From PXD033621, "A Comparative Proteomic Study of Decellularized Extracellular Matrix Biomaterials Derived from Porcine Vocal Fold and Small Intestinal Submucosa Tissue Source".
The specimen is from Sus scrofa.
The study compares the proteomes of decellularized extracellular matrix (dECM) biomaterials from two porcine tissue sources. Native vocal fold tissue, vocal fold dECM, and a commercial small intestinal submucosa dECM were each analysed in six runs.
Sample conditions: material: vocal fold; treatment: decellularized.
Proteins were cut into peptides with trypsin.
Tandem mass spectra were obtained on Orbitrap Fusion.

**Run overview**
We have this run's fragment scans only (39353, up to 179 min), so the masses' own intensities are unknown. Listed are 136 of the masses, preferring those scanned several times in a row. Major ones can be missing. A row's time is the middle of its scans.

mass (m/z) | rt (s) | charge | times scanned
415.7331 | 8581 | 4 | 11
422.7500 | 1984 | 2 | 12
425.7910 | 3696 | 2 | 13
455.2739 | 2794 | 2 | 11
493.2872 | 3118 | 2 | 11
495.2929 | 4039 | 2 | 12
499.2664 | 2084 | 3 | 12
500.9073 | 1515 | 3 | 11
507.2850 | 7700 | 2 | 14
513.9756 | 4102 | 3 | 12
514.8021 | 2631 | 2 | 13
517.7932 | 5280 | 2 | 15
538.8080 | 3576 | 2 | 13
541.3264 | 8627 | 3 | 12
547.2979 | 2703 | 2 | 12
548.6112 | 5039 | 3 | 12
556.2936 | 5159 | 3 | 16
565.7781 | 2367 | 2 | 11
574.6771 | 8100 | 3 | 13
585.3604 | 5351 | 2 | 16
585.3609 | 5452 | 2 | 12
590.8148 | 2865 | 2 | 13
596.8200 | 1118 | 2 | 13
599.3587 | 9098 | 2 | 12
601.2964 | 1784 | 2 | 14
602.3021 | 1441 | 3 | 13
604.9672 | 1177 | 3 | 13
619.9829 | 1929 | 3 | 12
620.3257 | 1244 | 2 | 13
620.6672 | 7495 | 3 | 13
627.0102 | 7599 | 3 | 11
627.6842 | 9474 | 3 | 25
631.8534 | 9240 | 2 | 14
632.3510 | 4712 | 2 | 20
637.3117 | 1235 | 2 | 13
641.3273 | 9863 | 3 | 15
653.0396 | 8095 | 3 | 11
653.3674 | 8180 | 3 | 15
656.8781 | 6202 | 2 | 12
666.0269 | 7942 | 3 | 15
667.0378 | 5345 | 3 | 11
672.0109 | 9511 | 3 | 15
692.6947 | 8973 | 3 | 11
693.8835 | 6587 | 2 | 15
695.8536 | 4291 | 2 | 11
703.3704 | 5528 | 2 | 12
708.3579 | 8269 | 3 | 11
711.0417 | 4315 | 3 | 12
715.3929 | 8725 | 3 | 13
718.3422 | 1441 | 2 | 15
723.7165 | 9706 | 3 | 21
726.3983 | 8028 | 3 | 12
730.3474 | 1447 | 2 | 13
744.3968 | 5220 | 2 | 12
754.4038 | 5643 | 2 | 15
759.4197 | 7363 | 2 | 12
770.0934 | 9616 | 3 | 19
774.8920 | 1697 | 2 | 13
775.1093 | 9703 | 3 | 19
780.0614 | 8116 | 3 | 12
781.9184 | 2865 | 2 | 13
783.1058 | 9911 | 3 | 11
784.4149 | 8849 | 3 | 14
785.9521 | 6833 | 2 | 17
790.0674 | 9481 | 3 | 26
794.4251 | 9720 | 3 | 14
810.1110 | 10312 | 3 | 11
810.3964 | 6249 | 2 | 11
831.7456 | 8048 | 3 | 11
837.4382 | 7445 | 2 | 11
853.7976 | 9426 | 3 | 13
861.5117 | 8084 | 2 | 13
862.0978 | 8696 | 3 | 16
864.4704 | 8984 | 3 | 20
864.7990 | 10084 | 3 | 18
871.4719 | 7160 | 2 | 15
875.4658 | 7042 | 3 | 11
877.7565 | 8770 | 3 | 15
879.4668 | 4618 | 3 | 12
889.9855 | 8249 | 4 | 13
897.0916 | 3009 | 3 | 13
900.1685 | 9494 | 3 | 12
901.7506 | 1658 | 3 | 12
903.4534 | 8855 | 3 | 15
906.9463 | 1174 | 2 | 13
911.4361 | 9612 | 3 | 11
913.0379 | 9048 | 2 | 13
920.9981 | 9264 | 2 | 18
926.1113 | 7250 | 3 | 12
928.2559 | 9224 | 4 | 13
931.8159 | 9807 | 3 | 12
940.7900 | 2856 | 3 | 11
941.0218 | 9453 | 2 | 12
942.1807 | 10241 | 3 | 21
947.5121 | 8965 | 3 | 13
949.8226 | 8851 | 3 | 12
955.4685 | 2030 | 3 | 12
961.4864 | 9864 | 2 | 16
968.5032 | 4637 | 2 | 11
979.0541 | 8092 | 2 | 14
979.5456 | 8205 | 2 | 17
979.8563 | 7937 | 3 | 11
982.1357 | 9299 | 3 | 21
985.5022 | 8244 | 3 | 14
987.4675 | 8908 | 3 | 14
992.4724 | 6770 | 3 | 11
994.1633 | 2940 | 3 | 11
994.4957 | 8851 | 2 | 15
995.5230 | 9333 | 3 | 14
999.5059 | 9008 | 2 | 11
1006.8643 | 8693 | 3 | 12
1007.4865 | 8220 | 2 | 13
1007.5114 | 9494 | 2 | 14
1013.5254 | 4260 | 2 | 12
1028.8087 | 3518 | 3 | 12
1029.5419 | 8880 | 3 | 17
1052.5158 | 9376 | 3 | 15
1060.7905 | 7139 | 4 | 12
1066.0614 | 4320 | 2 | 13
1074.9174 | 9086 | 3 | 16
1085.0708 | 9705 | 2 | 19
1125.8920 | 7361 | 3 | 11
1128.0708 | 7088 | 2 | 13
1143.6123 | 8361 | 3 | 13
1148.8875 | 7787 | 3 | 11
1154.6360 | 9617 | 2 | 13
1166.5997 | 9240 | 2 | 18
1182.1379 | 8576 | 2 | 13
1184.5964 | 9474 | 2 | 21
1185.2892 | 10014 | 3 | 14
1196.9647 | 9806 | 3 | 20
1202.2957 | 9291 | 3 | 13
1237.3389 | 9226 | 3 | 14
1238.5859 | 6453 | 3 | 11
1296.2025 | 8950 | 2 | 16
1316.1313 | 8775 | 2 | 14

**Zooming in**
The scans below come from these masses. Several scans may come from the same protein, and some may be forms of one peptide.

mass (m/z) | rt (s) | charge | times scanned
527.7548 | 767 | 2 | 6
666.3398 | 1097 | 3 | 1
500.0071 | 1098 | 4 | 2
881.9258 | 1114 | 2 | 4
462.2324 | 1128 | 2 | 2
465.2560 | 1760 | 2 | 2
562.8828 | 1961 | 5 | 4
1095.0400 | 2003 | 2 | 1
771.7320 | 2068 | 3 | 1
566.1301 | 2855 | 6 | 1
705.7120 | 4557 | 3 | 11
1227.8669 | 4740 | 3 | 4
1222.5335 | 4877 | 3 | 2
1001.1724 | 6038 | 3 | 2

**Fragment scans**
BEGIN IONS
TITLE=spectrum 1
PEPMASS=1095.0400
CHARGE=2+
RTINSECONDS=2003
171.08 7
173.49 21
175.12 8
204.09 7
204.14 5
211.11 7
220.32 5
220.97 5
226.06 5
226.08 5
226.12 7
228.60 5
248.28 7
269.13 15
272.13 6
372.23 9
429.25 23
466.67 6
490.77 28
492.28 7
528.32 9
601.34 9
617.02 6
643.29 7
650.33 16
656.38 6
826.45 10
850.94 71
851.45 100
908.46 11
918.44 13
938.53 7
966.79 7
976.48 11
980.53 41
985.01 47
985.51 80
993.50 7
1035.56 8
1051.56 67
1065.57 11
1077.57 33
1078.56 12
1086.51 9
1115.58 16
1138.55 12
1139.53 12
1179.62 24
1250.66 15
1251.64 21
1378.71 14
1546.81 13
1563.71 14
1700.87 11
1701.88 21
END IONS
Sequence: GYPGNPGPAGAAGAP[Oxidation]GPQGAVGPAGK
Probability correct: 40%
From: Collagen type I alpha 2 chain (COL1A2, A0A8W4FM91), if the peptide is right
Explained peaks: 204.14 y2 | 226.12 internal GPA | 269.13 internal PGN | 372.23 y4 | 429.25 y5 | 528.32 y6 | 643.29 b7 | 656.38 y8 | 850.94 y21 2+ | 851.45 y21 2+ M+1 | 985.01 y24 2+ | 985.51 y24 2+ M+1 | 1051.56 y12 | 1138.55 b14 | 1179.62 y14 | 1250.66 y15 | 1378.71 y17 | 1546.81 y19 | 1700.87 y21 | 1701.88 y21 M+1

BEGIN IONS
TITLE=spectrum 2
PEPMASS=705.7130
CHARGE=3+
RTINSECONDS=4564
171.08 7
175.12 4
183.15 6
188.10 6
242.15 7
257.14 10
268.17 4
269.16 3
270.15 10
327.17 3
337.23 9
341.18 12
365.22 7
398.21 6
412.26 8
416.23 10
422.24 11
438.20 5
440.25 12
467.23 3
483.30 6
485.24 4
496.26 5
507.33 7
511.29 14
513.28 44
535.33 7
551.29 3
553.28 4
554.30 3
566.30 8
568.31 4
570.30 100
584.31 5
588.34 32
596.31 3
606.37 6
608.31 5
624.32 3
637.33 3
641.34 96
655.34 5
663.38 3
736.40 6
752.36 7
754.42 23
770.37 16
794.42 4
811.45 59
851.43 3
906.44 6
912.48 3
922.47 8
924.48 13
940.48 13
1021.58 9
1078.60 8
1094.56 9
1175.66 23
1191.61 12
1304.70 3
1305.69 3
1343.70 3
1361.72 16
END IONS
Sequence: GLP[Oxidation]GVAGSVGEPGPLGIAGPP[Oxidation]GAR
Probability correct: 65%
From: Collagen type I alpha 2 chain (COL1A2, A0A8W4FM91), if the peptide is right
Explained peaks: 171.08 internal P[Oxidation]G | 175.12 y1 | 242.15 internal GIA | 257.14 y5 2+ | 268.17 internal GPL | 270.15 internal P[Oxidation]GV | 341.18 b4 | 365.22 internal PGPL | 398.21 internal P[Oxidation]GVAG | 412.26 a5 | 416.23 y4 | 422.24 b5-H2O | 440.25 b5 | 483.30 a6 | 485.24 internal P[Oxidation]GVAGS | 496.26 y5-NH3 | 511.29 b6 | 513.28 y5 | 535.33 internal PGPLGI | 553.28 y6-NH3 | 568.31 b7 | 570.30 y6 | 588.34 y13 2+ | 624.32 y7-NH3 | 637.33 b8-H2O | 641.34 y7 | 655.34 b8 | 736.40 b9-H2O | 794.42 y9-NH3 | 811.45 y9 | 912.48 a11 | 922.47 b11-H2O | 940.48 b11 | 1021.58 y11 | 1078.60 y12 | 1094.56 b13 | 1175.66 y13 | 1191.61 b14 | 1304.70 b15 | 1305.69 b15 M+1 | 1343.70 b16-H2O | 1361.72 b16

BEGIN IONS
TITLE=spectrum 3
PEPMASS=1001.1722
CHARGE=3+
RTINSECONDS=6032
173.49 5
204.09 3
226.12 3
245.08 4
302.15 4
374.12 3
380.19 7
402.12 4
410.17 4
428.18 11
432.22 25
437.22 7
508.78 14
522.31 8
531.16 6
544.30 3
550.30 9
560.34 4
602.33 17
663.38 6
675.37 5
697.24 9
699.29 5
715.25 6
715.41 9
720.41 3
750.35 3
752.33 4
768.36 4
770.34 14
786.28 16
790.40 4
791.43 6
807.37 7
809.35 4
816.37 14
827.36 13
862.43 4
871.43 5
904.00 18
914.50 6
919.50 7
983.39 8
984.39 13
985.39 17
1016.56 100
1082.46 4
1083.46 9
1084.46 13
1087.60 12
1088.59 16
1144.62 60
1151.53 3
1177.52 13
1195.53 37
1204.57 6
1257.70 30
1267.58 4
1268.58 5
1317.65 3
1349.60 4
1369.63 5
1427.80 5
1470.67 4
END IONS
Sequence: GPSGEP[Oxidation]GTAGPP[Oxidation]GTPGPQGILGAPGFLGLP[Oxidation]GSR
Probability correct: 35%
From: Collagen type I alpha 2 chain (COL1A2, A0A8W4FM91), if the peptide is right
Explained peaks: 226.12 internal PQ | 302.15 internal PGF | 380.19 internal PGPQ | 410.17 b5-H2O | 428.18 b5 | 432.22 y4 | 437.22 internal PGPQG | 508.78 y10 2+ | 544.30 y11 2+ | 550.30 internal PGPQGI | 602.33 y6 | 715.41 y7 | 752.33 b9-H2O | 770.34 b9 | 809.35 b10-H2O | 827.36 b10 | 904.00 y19 2+ | 919.50 y9 | 1016.56 y10 | 1087.60 y11 | 1144.62 y12 | 1177.52 b14-H2O | 1195.53 b14 | 1257.70 y13 | 1349.60 b16 | 1427.80 y15

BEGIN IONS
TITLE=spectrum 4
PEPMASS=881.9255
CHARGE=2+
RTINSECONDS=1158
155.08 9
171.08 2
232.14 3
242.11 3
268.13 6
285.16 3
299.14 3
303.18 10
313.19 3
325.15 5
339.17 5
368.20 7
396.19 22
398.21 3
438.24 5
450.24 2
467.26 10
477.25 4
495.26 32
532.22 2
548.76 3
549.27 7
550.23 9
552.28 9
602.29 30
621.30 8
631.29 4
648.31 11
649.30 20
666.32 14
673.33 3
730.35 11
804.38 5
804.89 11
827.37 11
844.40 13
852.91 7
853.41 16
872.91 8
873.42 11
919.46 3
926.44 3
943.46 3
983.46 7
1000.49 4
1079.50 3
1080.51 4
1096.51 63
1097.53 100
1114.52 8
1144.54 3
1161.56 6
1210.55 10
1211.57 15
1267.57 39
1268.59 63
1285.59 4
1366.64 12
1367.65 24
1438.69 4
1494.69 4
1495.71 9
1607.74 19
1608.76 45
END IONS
Sequence: GPP[Oxidation]GAVGNPGVNGAP[Oxidation]GEAGR
Probability correct: 75%
From: Collagen type I alpha 2 chain (COL1A2, A0A8W4FM91), if the peptide is right
Explained peaks: 155.08 b2 | 171.08 internal P[Oxidation]G | 232.14 y2 | 242.11 internal P[Oxidation]GA | 268.13 b3 | 285.16 internal GAVG | 299.14 internal GAP[Oxidation]G | 303.18 y3 | 325.15 b4 | 339.17 internal PP[Oxidation]GA | 368.20 a5 | 396.19 b5 | 398.21 internal P[Oxidation]GAVG | 438.24 internal PP[Oxidation]GAV | 467.26 a6 | 477.25 b6-H2O | 495.26 b6 | 549.27 y12 2+ | 552.28 b7 | 602.29 y6 | 648.31 b8-H2O | 649.30 b8-NH3 | 666.32 b8 | 673.33 y7 | 730.35 y8 | 804.89 y18 2+ | 827.37 y9-NH3 | 844.40 y9 | 853.41 y19 2+ | 872.91 parent-H2O 2+ | 873.42 parent-NH3 2+ | 919.46 b11 | 926.44 y10-NH3 | 943.46 y10 | 983.46 y11-NH3 | 1000.49 y11 | 1080.51 y12-NH3 | 1097.53 y12 | 1144.54 b14-NH3 | 1161.56 b14 | 1211.57 y13 | 1268.59 y14 | 1367.65 y15 | 1438.69 y16 | 1495.71 y17 | 1608.76 y18

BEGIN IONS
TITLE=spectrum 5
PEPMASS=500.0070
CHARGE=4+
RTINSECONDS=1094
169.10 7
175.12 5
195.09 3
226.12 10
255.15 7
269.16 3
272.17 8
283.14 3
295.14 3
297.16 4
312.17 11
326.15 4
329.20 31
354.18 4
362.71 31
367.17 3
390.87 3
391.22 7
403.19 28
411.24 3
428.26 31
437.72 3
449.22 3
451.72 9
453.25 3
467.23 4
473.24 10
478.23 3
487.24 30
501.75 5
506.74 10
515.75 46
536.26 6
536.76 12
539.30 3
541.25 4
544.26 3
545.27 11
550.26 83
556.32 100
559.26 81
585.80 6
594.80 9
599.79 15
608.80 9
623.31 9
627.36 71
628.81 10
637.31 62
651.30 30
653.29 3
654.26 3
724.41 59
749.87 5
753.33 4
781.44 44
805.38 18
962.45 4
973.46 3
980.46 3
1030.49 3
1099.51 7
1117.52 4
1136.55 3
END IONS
Sequence: HGNRGEPGPAGSVGPAGAVGPR
Probability correct: 99%
From: Collagen type I alpha 2 chain (COL1A2, A0A8W4FM91)
Explained peaks: 169.10 internal PA | 175.12 y1 | 195.09 b2 | 226.12 internal GPA | 255.15 y2-NH3 | 272.17 y2 | 283.14 internal GPAG | 297.16 internal PAGA | 312.17 y3-NH3 | 326.15 b6 2+ | 329.20 y3 | 362.71 y8 2+ | 391.22 y9 2+ | 403.19 b8 2+ | 411.24 y4-NH3 | 428.26 y4 | 451.72 b9 2+ | 453.25 internal PAGAVG | 467.23 internal PGPAGS | 478.23 b10-H2O 2+ | 487.24 b10 2+ | 506.74 b11-H2O 2+ | 515.75 b11 2+ | 539.30 y6-NH3 | 550.26 b12-H2O 2+ | 556.32 y6 | 559.26 b12 2+ | 599.79 b13-H2O 2+ | 608.80 b13 2+ | 627.36 y7 | 637.31 b14 2+ | 651.30 b6 | 724.41 y8 | 749.87 b17 2+ | 781.44 y9 | 805.38 b8 | 973.46 b10 | 1030.49 b11 | 1099.51 b12-H2O | 1117.52 b12

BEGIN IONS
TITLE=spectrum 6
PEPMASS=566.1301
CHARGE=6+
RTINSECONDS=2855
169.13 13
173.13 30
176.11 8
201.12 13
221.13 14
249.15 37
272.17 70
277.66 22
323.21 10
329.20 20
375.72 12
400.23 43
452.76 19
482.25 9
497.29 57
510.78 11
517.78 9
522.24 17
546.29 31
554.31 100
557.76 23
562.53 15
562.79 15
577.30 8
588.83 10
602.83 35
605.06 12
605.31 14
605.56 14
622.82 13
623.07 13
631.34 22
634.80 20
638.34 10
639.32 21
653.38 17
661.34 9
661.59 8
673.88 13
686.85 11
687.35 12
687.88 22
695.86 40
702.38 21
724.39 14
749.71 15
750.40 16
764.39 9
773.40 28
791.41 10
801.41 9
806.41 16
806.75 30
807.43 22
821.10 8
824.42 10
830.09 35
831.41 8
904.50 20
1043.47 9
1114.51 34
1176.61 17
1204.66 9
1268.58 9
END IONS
Sequence: not identified

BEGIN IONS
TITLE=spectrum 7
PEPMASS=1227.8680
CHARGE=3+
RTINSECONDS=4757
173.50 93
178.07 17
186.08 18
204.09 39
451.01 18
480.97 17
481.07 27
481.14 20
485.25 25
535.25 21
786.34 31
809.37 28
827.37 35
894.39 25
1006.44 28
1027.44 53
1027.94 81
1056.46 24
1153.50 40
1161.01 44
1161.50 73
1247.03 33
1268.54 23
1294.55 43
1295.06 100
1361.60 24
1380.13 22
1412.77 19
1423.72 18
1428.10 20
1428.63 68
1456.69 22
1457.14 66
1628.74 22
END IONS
Sequence: GSQGSQGPAGP[Oxidation]PGPP[Oxidation]GP[Oxidation]PGP[Oxidation]PGPSGGGYDFGYEGDFYR
Probability correct: 5%
Other contenders: GSQGSQGPAGPP[Oxidation]GP[Oxidation]PGP[Oxidation]PGP[Oxidation]PGPSGGGYDFGYEGDFYR 5%; GSQGSQGPAGP[Oxidation]PGP[Oxidation]PGPP[Oxidation]GP[Oxidation]PGPSGGGYDFGYEGDFYR 5%; GSQGSQGPAGP[Oxidation]PGP[Oxidation]PGP[Oxidation]PGPP[Oxidation]GPSGGGYDFGYEGDFYR 5%
The doubt is over which residue is modified.
From: Collagen type I alpha 2 chain (COL1A2, A0A8W4FM91), if the peptide is right
Explained peaks, assuming the first: 485.25 y3 | 786.34 y6 | 809.37 b10-H2O | 827.37 b10 | 1006.44 y8 | 1027.44 y19 2+ | 1027.94 y19 2+ M+1 | 1153.50 y9 | 1161.01 y22 2+ | 1268.54 y10 | 1294.55 y25 2+ | 1295.06 y25 2+ M+1 | 1361.60 b16 | 1428.10 y28 2+ | 1628.74 b19

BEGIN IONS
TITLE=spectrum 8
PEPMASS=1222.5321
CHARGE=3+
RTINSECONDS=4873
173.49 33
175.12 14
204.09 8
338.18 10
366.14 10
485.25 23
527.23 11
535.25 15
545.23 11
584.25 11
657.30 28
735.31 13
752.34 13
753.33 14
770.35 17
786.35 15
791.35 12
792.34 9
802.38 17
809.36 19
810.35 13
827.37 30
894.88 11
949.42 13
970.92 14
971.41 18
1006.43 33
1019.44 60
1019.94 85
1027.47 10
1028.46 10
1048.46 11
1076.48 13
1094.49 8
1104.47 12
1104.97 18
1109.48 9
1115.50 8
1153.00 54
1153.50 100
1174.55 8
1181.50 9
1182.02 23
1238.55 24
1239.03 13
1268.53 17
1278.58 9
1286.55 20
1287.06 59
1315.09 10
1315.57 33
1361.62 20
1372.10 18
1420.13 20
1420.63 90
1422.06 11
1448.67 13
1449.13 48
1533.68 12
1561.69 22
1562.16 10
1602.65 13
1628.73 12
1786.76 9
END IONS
Sequence: GSQGSQGPAGPP[Oxidation]GPP[Oxidation]GPP[Oxidation]GPPGPSGGGYDFGYEGDFYR
Probability correct: 65%
From: Collagen type I alpha 2 chain (COL1A2, A0A8W4FM91), if the peptide is right
Explained peaks: 175.12 y1 | 338.18 y2 | 485.25 y3 | 527.23 b6-H2O | 535.25 internal PP[Oxidation]GPP[Oxidation]G | 545.23 b6 | 584.25 b7-H2O | 657.30 y5 | 752.34 b9-H2O | 753.33 b9-NH3 | 770.35 b9 | 786.35 y6 | 809.36 b10-H2O | 810.35 b10-NH3 | 827.37 b10 | 949.42 y7 | 970.92 y18 2+ | 971.41 y18 2+ M+1 | 1006.43 y8 | 1019.44 y19 2+ | 1019.94 y19 2+ M+1 | 1076.48 b13-H2O | 1094.49 b13 | 1104.47 y21 2+ | 1104.97 y21 2+ M+1 | 1153.00 y22 2+ | 1153.50 y9 | 1181.50 y23 2+ | 1182.02 y23 2+ M+1 | 1268.53 y10 | 1286.55 y25 2+ | 1315.09 y26 2+ | 1361.62 b16 | 1420.13 y28 2+ | 1602.65 y14 | 1628.73 b19 | 1786.76 y16

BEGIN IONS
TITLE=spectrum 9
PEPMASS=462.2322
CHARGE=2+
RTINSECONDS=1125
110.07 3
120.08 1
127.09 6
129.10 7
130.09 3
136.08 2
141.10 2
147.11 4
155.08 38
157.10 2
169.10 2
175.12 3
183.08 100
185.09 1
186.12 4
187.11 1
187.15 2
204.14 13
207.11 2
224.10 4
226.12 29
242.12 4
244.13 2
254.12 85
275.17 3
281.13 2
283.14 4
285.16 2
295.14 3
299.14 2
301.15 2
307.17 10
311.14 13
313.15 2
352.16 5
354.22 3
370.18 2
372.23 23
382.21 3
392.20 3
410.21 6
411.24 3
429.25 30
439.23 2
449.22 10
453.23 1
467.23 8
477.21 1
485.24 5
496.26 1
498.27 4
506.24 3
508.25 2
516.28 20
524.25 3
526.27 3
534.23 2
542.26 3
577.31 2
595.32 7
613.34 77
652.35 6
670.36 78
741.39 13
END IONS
Sequence: [Formyl]-GPAGPSGPAGK
Probability correct: 90%
From: Collagen type I alpha 2 chain (COL1A2, A0A8W4FM91)
Explained peaks: 129.10 y1-H2O | 130.09 y1-NH3 | 141.10 internal PA-CO | 147.11 y1 | 155.08 a2 | 157.10 internal PS-CO | 169.10 internal PA | 183.08 b2 | 185.09 internal PS | 186.12 y2-H2O | 187.11 y2-NH3 | 204.14 y2 | 224.10 internal GPS-H2O | 226.12 a3 | 242.12 internal GPS | 254.12 b3 | 275.17 y3 | 283.14 a4 | 299.14 internal GPSG | 307.17 y7 2+ | 311.14 b4 | 313.15 internal AGPS | 354.22 y4-H2O | 372.23 y4 | 410.21 internal PAGPS | 429.25 y5 | 453.23 parent-H2O 2+ | 467.23 internal PAGPSG | 477.21 b6-H2O | 498.27 y6-H2O | 516.28 y6 | 534.23 b7-H2O | 595.32 y7-H2O | 613.34 y7 | 652.35 y8-H2O | 670.36 y8 | 741.39 y9

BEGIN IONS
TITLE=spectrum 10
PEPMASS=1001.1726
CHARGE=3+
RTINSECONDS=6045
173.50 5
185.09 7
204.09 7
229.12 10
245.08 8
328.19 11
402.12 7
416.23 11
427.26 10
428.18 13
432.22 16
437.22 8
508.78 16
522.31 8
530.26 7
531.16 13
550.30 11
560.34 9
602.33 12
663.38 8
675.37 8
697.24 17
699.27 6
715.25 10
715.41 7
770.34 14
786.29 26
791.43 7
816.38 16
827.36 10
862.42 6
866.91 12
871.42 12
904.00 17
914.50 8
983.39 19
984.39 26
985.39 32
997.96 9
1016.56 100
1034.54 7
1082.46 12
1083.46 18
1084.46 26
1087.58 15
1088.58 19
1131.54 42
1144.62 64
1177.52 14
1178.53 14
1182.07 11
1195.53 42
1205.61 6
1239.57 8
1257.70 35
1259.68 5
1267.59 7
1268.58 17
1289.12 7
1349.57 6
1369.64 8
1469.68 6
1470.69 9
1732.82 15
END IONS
Sequence: GPSGEP[Oxidation]GTAGPP[Oxidation]GTPGPQGILGAPGFLGLP[Oxidation]GSR
Probability correct: 35%
From: Collagen type I alpha 2 chain (COL1A2, A0A8W4FM91), if the peptide is right
Explained peaks: 428.18 b5 | 432.22 y4 | 437.22 internal PGPQG | 508.78 y10 2+ | 550.30 internal PGPQGI | 602.33 y6 | 715.41 y7 | 770.34 b9 | 827.36 b10 | 904.00 y19 2+ | 1016.56 y10 | 1144.62 y12 | 1177.52 b14-H2O | 1178.53 b14-H2O M+1 | 1195.53 b14 | 1257.70 y13

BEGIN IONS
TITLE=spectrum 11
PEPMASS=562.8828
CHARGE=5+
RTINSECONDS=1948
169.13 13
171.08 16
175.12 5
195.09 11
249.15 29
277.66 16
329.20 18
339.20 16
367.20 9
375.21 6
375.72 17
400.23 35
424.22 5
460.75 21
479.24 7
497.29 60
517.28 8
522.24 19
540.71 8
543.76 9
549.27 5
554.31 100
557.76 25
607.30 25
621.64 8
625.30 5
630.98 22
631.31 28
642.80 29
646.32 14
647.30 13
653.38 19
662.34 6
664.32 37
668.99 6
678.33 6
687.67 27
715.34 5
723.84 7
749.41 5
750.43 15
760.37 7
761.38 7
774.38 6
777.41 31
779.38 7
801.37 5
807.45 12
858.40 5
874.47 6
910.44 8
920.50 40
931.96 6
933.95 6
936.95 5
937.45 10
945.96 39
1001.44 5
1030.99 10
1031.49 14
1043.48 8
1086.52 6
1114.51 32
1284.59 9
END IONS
Sequence: GHNGLQGLP[Oxidation]GLAGHHGDQGAP[Oxidation]GPVGPAGPR
Probability correct: 50%
From: Collagen type I alpha 2 chain (COL1A2, A0A8W4FM91), if the peptide is right
Explained peaks: 171.08 internal P[Oxidation]G | 175.12 y1 | 195.09 b2 | 249.15 y5 2+ | 277.66 y6 2+ | 329.20 y3 | 367.20 internal P[Oxidation]GPV | 375.72 y8 2+ | 400.23 y4 | 424.22 internal P[Oxidation]GPVG | 460.75 y10 2+ | 479.24 b5 | 497.29 y5 | 554.31 y6 | 607.30 b6 | 630.98 b20 3+ | 631.31 b20 3+ M+1 | 647.30 b7-NH3 | 653.38 y7 | 664.32 b7 | 687.67 b22 3+ | 749.41 a8 | 750.43 y8 | 777.41 b8 | 807.45 y9 | 910.44 b19 2+ | 920.50 y10 | 936.95 b20-H2O 2+ | 937.45 b20-NH3 2+ | 945.96 b20 2+ | 1030.99 b22 2+ | 1031.49 b22 2+ M+1

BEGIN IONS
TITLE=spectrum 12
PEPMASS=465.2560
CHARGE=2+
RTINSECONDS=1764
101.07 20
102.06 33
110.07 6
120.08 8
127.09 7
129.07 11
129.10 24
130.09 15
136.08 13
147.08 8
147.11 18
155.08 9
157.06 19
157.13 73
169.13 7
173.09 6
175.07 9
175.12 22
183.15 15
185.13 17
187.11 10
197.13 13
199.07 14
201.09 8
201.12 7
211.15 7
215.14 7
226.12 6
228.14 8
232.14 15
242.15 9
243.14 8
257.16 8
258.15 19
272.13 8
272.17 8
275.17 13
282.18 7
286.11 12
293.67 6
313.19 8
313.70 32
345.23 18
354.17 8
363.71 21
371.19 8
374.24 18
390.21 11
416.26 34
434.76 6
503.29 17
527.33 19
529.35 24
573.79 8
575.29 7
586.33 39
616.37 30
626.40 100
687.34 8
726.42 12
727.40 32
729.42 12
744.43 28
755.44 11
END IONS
Sequence: SSEPLALGR
Probability correct: 90%
From: Basement membrane-specific heparan sulfate proteoglycan core protein (A0A481BCW8)
Explained peaks: 102.06 imm. E | 147.08 a2 | 157.06 b2-H2O | 175.07 b2 | 175.12 y1 | 232.14 y2 | 242.15 internal ALG | 282.18 internal PLA | 286.11 b3-H2O | 313.70 y6 2+ | 345.23 y3 | 416.26 y4 | 529.35 y5 | 626.40 y6 | 755.44 y7

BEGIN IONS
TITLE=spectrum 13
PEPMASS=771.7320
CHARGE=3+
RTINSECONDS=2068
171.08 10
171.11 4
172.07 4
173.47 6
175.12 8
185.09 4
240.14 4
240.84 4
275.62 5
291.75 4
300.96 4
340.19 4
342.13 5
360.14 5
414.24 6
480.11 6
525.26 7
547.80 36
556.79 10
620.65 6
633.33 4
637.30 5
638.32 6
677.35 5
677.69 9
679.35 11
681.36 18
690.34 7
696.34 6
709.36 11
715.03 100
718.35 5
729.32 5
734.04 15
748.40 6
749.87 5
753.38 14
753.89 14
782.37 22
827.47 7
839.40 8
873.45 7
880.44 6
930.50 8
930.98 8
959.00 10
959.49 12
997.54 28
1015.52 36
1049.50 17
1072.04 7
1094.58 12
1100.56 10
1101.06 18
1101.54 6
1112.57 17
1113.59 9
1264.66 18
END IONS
Sequence: IGP[Oxidation]P[Oxidation]GPSGISGPP[Oxidation]GPP[Oxidation]GPAGKEGLR
Probability correct: 75%
From: Collagen type I alpha 2 chain (COL1A2, A0A8W4FM91), if the peptide is right
Explained peaks: 171.11 b2 | 175.12 y1 | 414.24 y8 2+ | 547.80 y11 2+ | 638.32 b7 | 677.35 y22 3+ | 677.69 y22 3+ M+1 | 681.36 y14 2+ | 715.03 y23 3+ | 734.04 y24 3+ | 753.38 y16 2+ | 753.89 y16 2+ M+1 | 827.47 y8 | 873.45 y19-NH3 2+ | 959.00 y21 2+ | 997.54 y10 | 1015.52 y22 2+ | 1072.04 y23 2+ | 1100.56 y24 2+ | 1101.06 y24 2+ M+1 | 1264.66 y13

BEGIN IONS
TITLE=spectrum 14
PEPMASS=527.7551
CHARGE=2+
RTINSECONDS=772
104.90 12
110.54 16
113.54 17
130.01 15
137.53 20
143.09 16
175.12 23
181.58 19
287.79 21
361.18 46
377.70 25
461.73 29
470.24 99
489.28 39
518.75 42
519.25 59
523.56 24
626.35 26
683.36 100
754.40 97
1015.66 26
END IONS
Sequence: DGQAGHKGER
Probability correct: 99%
From: Collagen type I alpha 2 chain (COL1A2, A0A8W4FM91)
Explained peaks: 175.12 y1 | 361.18 y3 | 377.70 y7 2+ | 461.73 y9-NH3 2+ | 470.24 y9 2+ | 489.28 y4 | 518.75 parent-H2O 2+ | 519.25 parent-NH3 2+ | 683.36 y6 | 754.40 y7

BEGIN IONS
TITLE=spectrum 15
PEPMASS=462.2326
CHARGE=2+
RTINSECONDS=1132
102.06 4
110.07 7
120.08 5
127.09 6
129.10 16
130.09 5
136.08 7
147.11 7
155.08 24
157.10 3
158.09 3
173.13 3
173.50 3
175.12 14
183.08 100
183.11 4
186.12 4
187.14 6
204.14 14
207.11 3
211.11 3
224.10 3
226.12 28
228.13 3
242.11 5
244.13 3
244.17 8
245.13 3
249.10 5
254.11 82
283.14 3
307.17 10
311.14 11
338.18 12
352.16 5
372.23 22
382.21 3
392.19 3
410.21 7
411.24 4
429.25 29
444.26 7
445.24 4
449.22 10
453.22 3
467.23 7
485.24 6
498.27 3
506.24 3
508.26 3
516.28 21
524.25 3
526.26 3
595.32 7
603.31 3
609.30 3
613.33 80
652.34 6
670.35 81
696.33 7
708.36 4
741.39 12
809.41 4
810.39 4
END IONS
The same precursor as scan 9 and at about the same time. The peaks in common include scan 9's y2, y4, y5, y6, y7, y7 2+, y8 and y9.
Sequence: [Formyl]-GPAGPSGPAGK
Probability correct: 90%
From: Collagen type I alpha 2 chain (COL1A2, A0A8W4FM91)
Explained peaks: 129.10 y1-H2O | 130.09 y1-NH3 | 147.11 y1 | 155.08 a2 | 183.08 b2 | 186.12 y2-H2O | 204.14 y2 | 224.10 internal GPS-H2O | 226.12 a3 | 242.11 internal GPS | 254.11 b3 | 283.14 a4 | 307.17 y7 2+ | 311.14 b4 | 372.23 y4 | 410.21 internal PAGPS | 429.25 y5 | 467.23 internal PAGPSG | 498.27 y6-H2O | 516.28 y6 | 595.32 y7-H2O | 613.33 y7 | 652.34 y8-H2O | 670.35 y8 | 741.39 y9

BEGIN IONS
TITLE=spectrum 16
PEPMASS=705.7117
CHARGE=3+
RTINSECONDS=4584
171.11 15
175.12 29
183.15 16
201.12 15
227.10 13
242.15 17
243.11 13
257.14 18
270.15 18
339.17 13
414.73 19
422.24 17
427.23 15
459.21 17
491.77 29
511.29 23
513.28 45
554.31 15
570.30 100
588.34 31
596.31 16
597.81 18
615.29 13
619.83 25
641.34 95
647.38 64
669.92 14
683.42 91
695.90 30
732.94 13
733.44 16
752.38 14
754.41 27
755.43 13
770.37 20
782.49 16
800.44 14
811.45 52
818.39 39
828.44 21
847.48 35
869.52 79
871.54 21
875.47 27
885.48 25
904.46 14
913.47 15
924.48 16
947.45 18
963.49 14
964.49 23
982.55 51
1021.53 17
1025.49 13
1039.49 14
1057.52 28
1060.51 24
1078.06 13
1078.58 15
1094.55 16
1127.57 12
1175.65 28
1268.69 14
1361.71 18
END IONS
Sequence: GLP[Oxidation]GVAGSVGEPGPLGIAGPP[Oxidation]GAR
Probability correct: 35%
From: Collagen type I alpha 2 chain (COL1A2, A0A8W4FM91), if the peptide is right
Explained peaks: 171.11 b2 | 175.12 y1 | 242.15 internal GIA | 257.14 y5 2+ | 270.15 internal P[Oxidation]GV | 339.17 internal AGPP[Oxidation] | 422.24 b5-H2O | 511.29 b6 | 513.28 y5 | 570.30 y6 | 588.34 y13 2+ | 641.34 y7 | 754.41 b9 | 811.45 b10 | 964.49 y22-NH3 2+ | 1094.55 b13 | 1175.65 y13 | 1361.71 b16

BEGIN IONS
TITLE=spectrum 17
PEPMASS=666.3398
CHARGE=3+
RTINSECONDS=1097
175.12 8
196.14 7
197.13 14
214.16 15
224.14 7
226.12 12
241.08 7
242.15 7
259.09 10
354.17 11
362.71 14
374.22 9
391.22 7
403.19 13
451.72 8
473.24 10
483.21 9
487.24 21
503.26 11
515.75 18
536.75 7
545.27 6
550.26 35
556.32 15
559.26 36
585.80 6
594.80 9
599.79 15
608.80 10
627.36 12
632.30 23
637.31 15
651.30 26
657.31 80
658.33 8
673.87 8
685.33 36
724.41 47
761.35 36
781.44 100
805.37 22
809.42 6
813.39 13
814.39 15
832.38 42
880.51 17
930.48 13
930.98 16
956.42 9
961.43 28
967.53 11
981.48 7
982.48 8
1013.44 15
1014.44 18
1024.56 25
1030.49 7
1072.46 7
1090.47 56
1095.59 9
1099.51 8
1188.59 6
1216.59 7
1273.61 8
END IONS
The same neutral mass as scan 5, in a different charge state and at about the same time. Recurring here: scan 5's b14 2+, y1, y6, y7, y8, y8 2+, y9 and y9 2+.
Sequence: HGNRGEPGPAGSVGPAGAVGPR
Probability correct: 99%
From: Collagen type I alpha 2 chain (COL1A2, A0A8W4FM91)
Explained peaks: 175.12 y1 | 226.12 internal GPA | 362.71 y8 2+ | 391.22 y9 2+ | 403.19 b8 2+ | 451.72 b9 2+ | 487.24 b10 2+ | 515.75 b11 2+ | 550.26 b12-H2O 2+ | 556.32 y6 | 559.26 b12 2+ | 599.79 b13-H2O 2+ | 608.80 b13 2+ | 627.36 y7 | 637.31 b14 2+ | 651.30 b6 | 673.87 y16 2+ | 724.41 y8 | 781.44 y9 | 805.37 b8 | 880.51 y10 | 930.48 y21 2+ | 930.98 y21 2+ M+1 | 967.53 y11 | 1024.56 y12 | 1030.49 b11 | 1095.59 y13 | 1099.51 b12-H2O | 1188.59 a13 | 1216.59 b13 | 1273.61 b14

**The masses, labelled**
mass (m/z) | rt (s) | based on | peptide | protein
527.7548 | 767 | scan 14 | DGQAGHKGER | COL1A2
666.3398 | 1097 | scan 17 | HGNRGEPGPAGSVGPAGAVGPR | COL1A2
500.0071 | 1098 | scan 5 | HGNRGEPGPAGSVGPAGAVGPR | COL1A2
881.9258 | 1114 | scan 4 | GPP[Oxidation]GAVGNPGVNGAP[Oxidation]GEAGR (uncertain) | COL1A2, if the peptide is right
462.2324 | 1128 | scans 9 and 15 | [Formyl]-GPAGPSGPAGK | COL1A2
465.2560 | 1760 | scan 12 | SSEPLALGR | Basement membrane-specific heparan sulfate proteoglycan core protein (A0A481BCW8)
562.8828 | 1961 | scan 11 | GHNGLQGLP[Oxidation]GLAGHHGDQGAP[Oxidation]GPVGPAGPR (uncertain) | COL1A2, if the peptide is right
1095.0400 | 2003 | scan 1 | GYPGNPGPAGAAGAP[Oxidation]GPQGAVGPAGK (only a guess) | COL1A2, if the peptide is right
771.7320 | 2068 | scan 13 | IGP[Oxidation]P[Oxidation]GPSGISGPP[Oxidation]GPP[Oxidation]GPAGKEGLR (uncertain) | COL1A2, if the peptide is right
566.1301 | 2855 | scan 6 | unlabelled | -
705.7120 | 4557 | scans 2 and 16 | GLP[Oxidation]GVAGSVGEPGPLGIAGPP[Oxidation]GAR (uncertain) | COL1A2, if the peptide is right
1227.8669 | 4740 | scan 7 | GSQGSQGPAGP[Oxidation]PGPP[Oxidation]GP[Oxidation]PGP[Oxidation]PGPSGGGYDFGYEGDFYR (only a guess) | COL1A2, if the peptide is right
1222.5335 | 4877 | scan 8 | GSQGSQGPAGPP[Oxidation]GPP[Oxidation]GPP[Oxidation]GPPGPSGGGYDFGYEGDFYR (uncertain) | COL1A2, if the peptide is right
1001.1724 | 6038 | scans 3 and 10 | GPSGEP[Oxidation]GTAGPP[Oxidation]GTPGPQGILGAPGFLGLP[Oxidation]GSR (only a guess) | COL1A2, if the peptide is right

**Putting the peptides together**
- Scans 5, 9, 14, 15 and 17: 3 peptides of Collagen type I alpha 2 chain (COL1A2, A0A8W4FM91). These scans cover residues 941-950, 977-998 and 1056-1066 of its 1367 residues. Scans 1, 2, 3, 4, 7, 8, 10, 11, 13 and 16 may belong here too.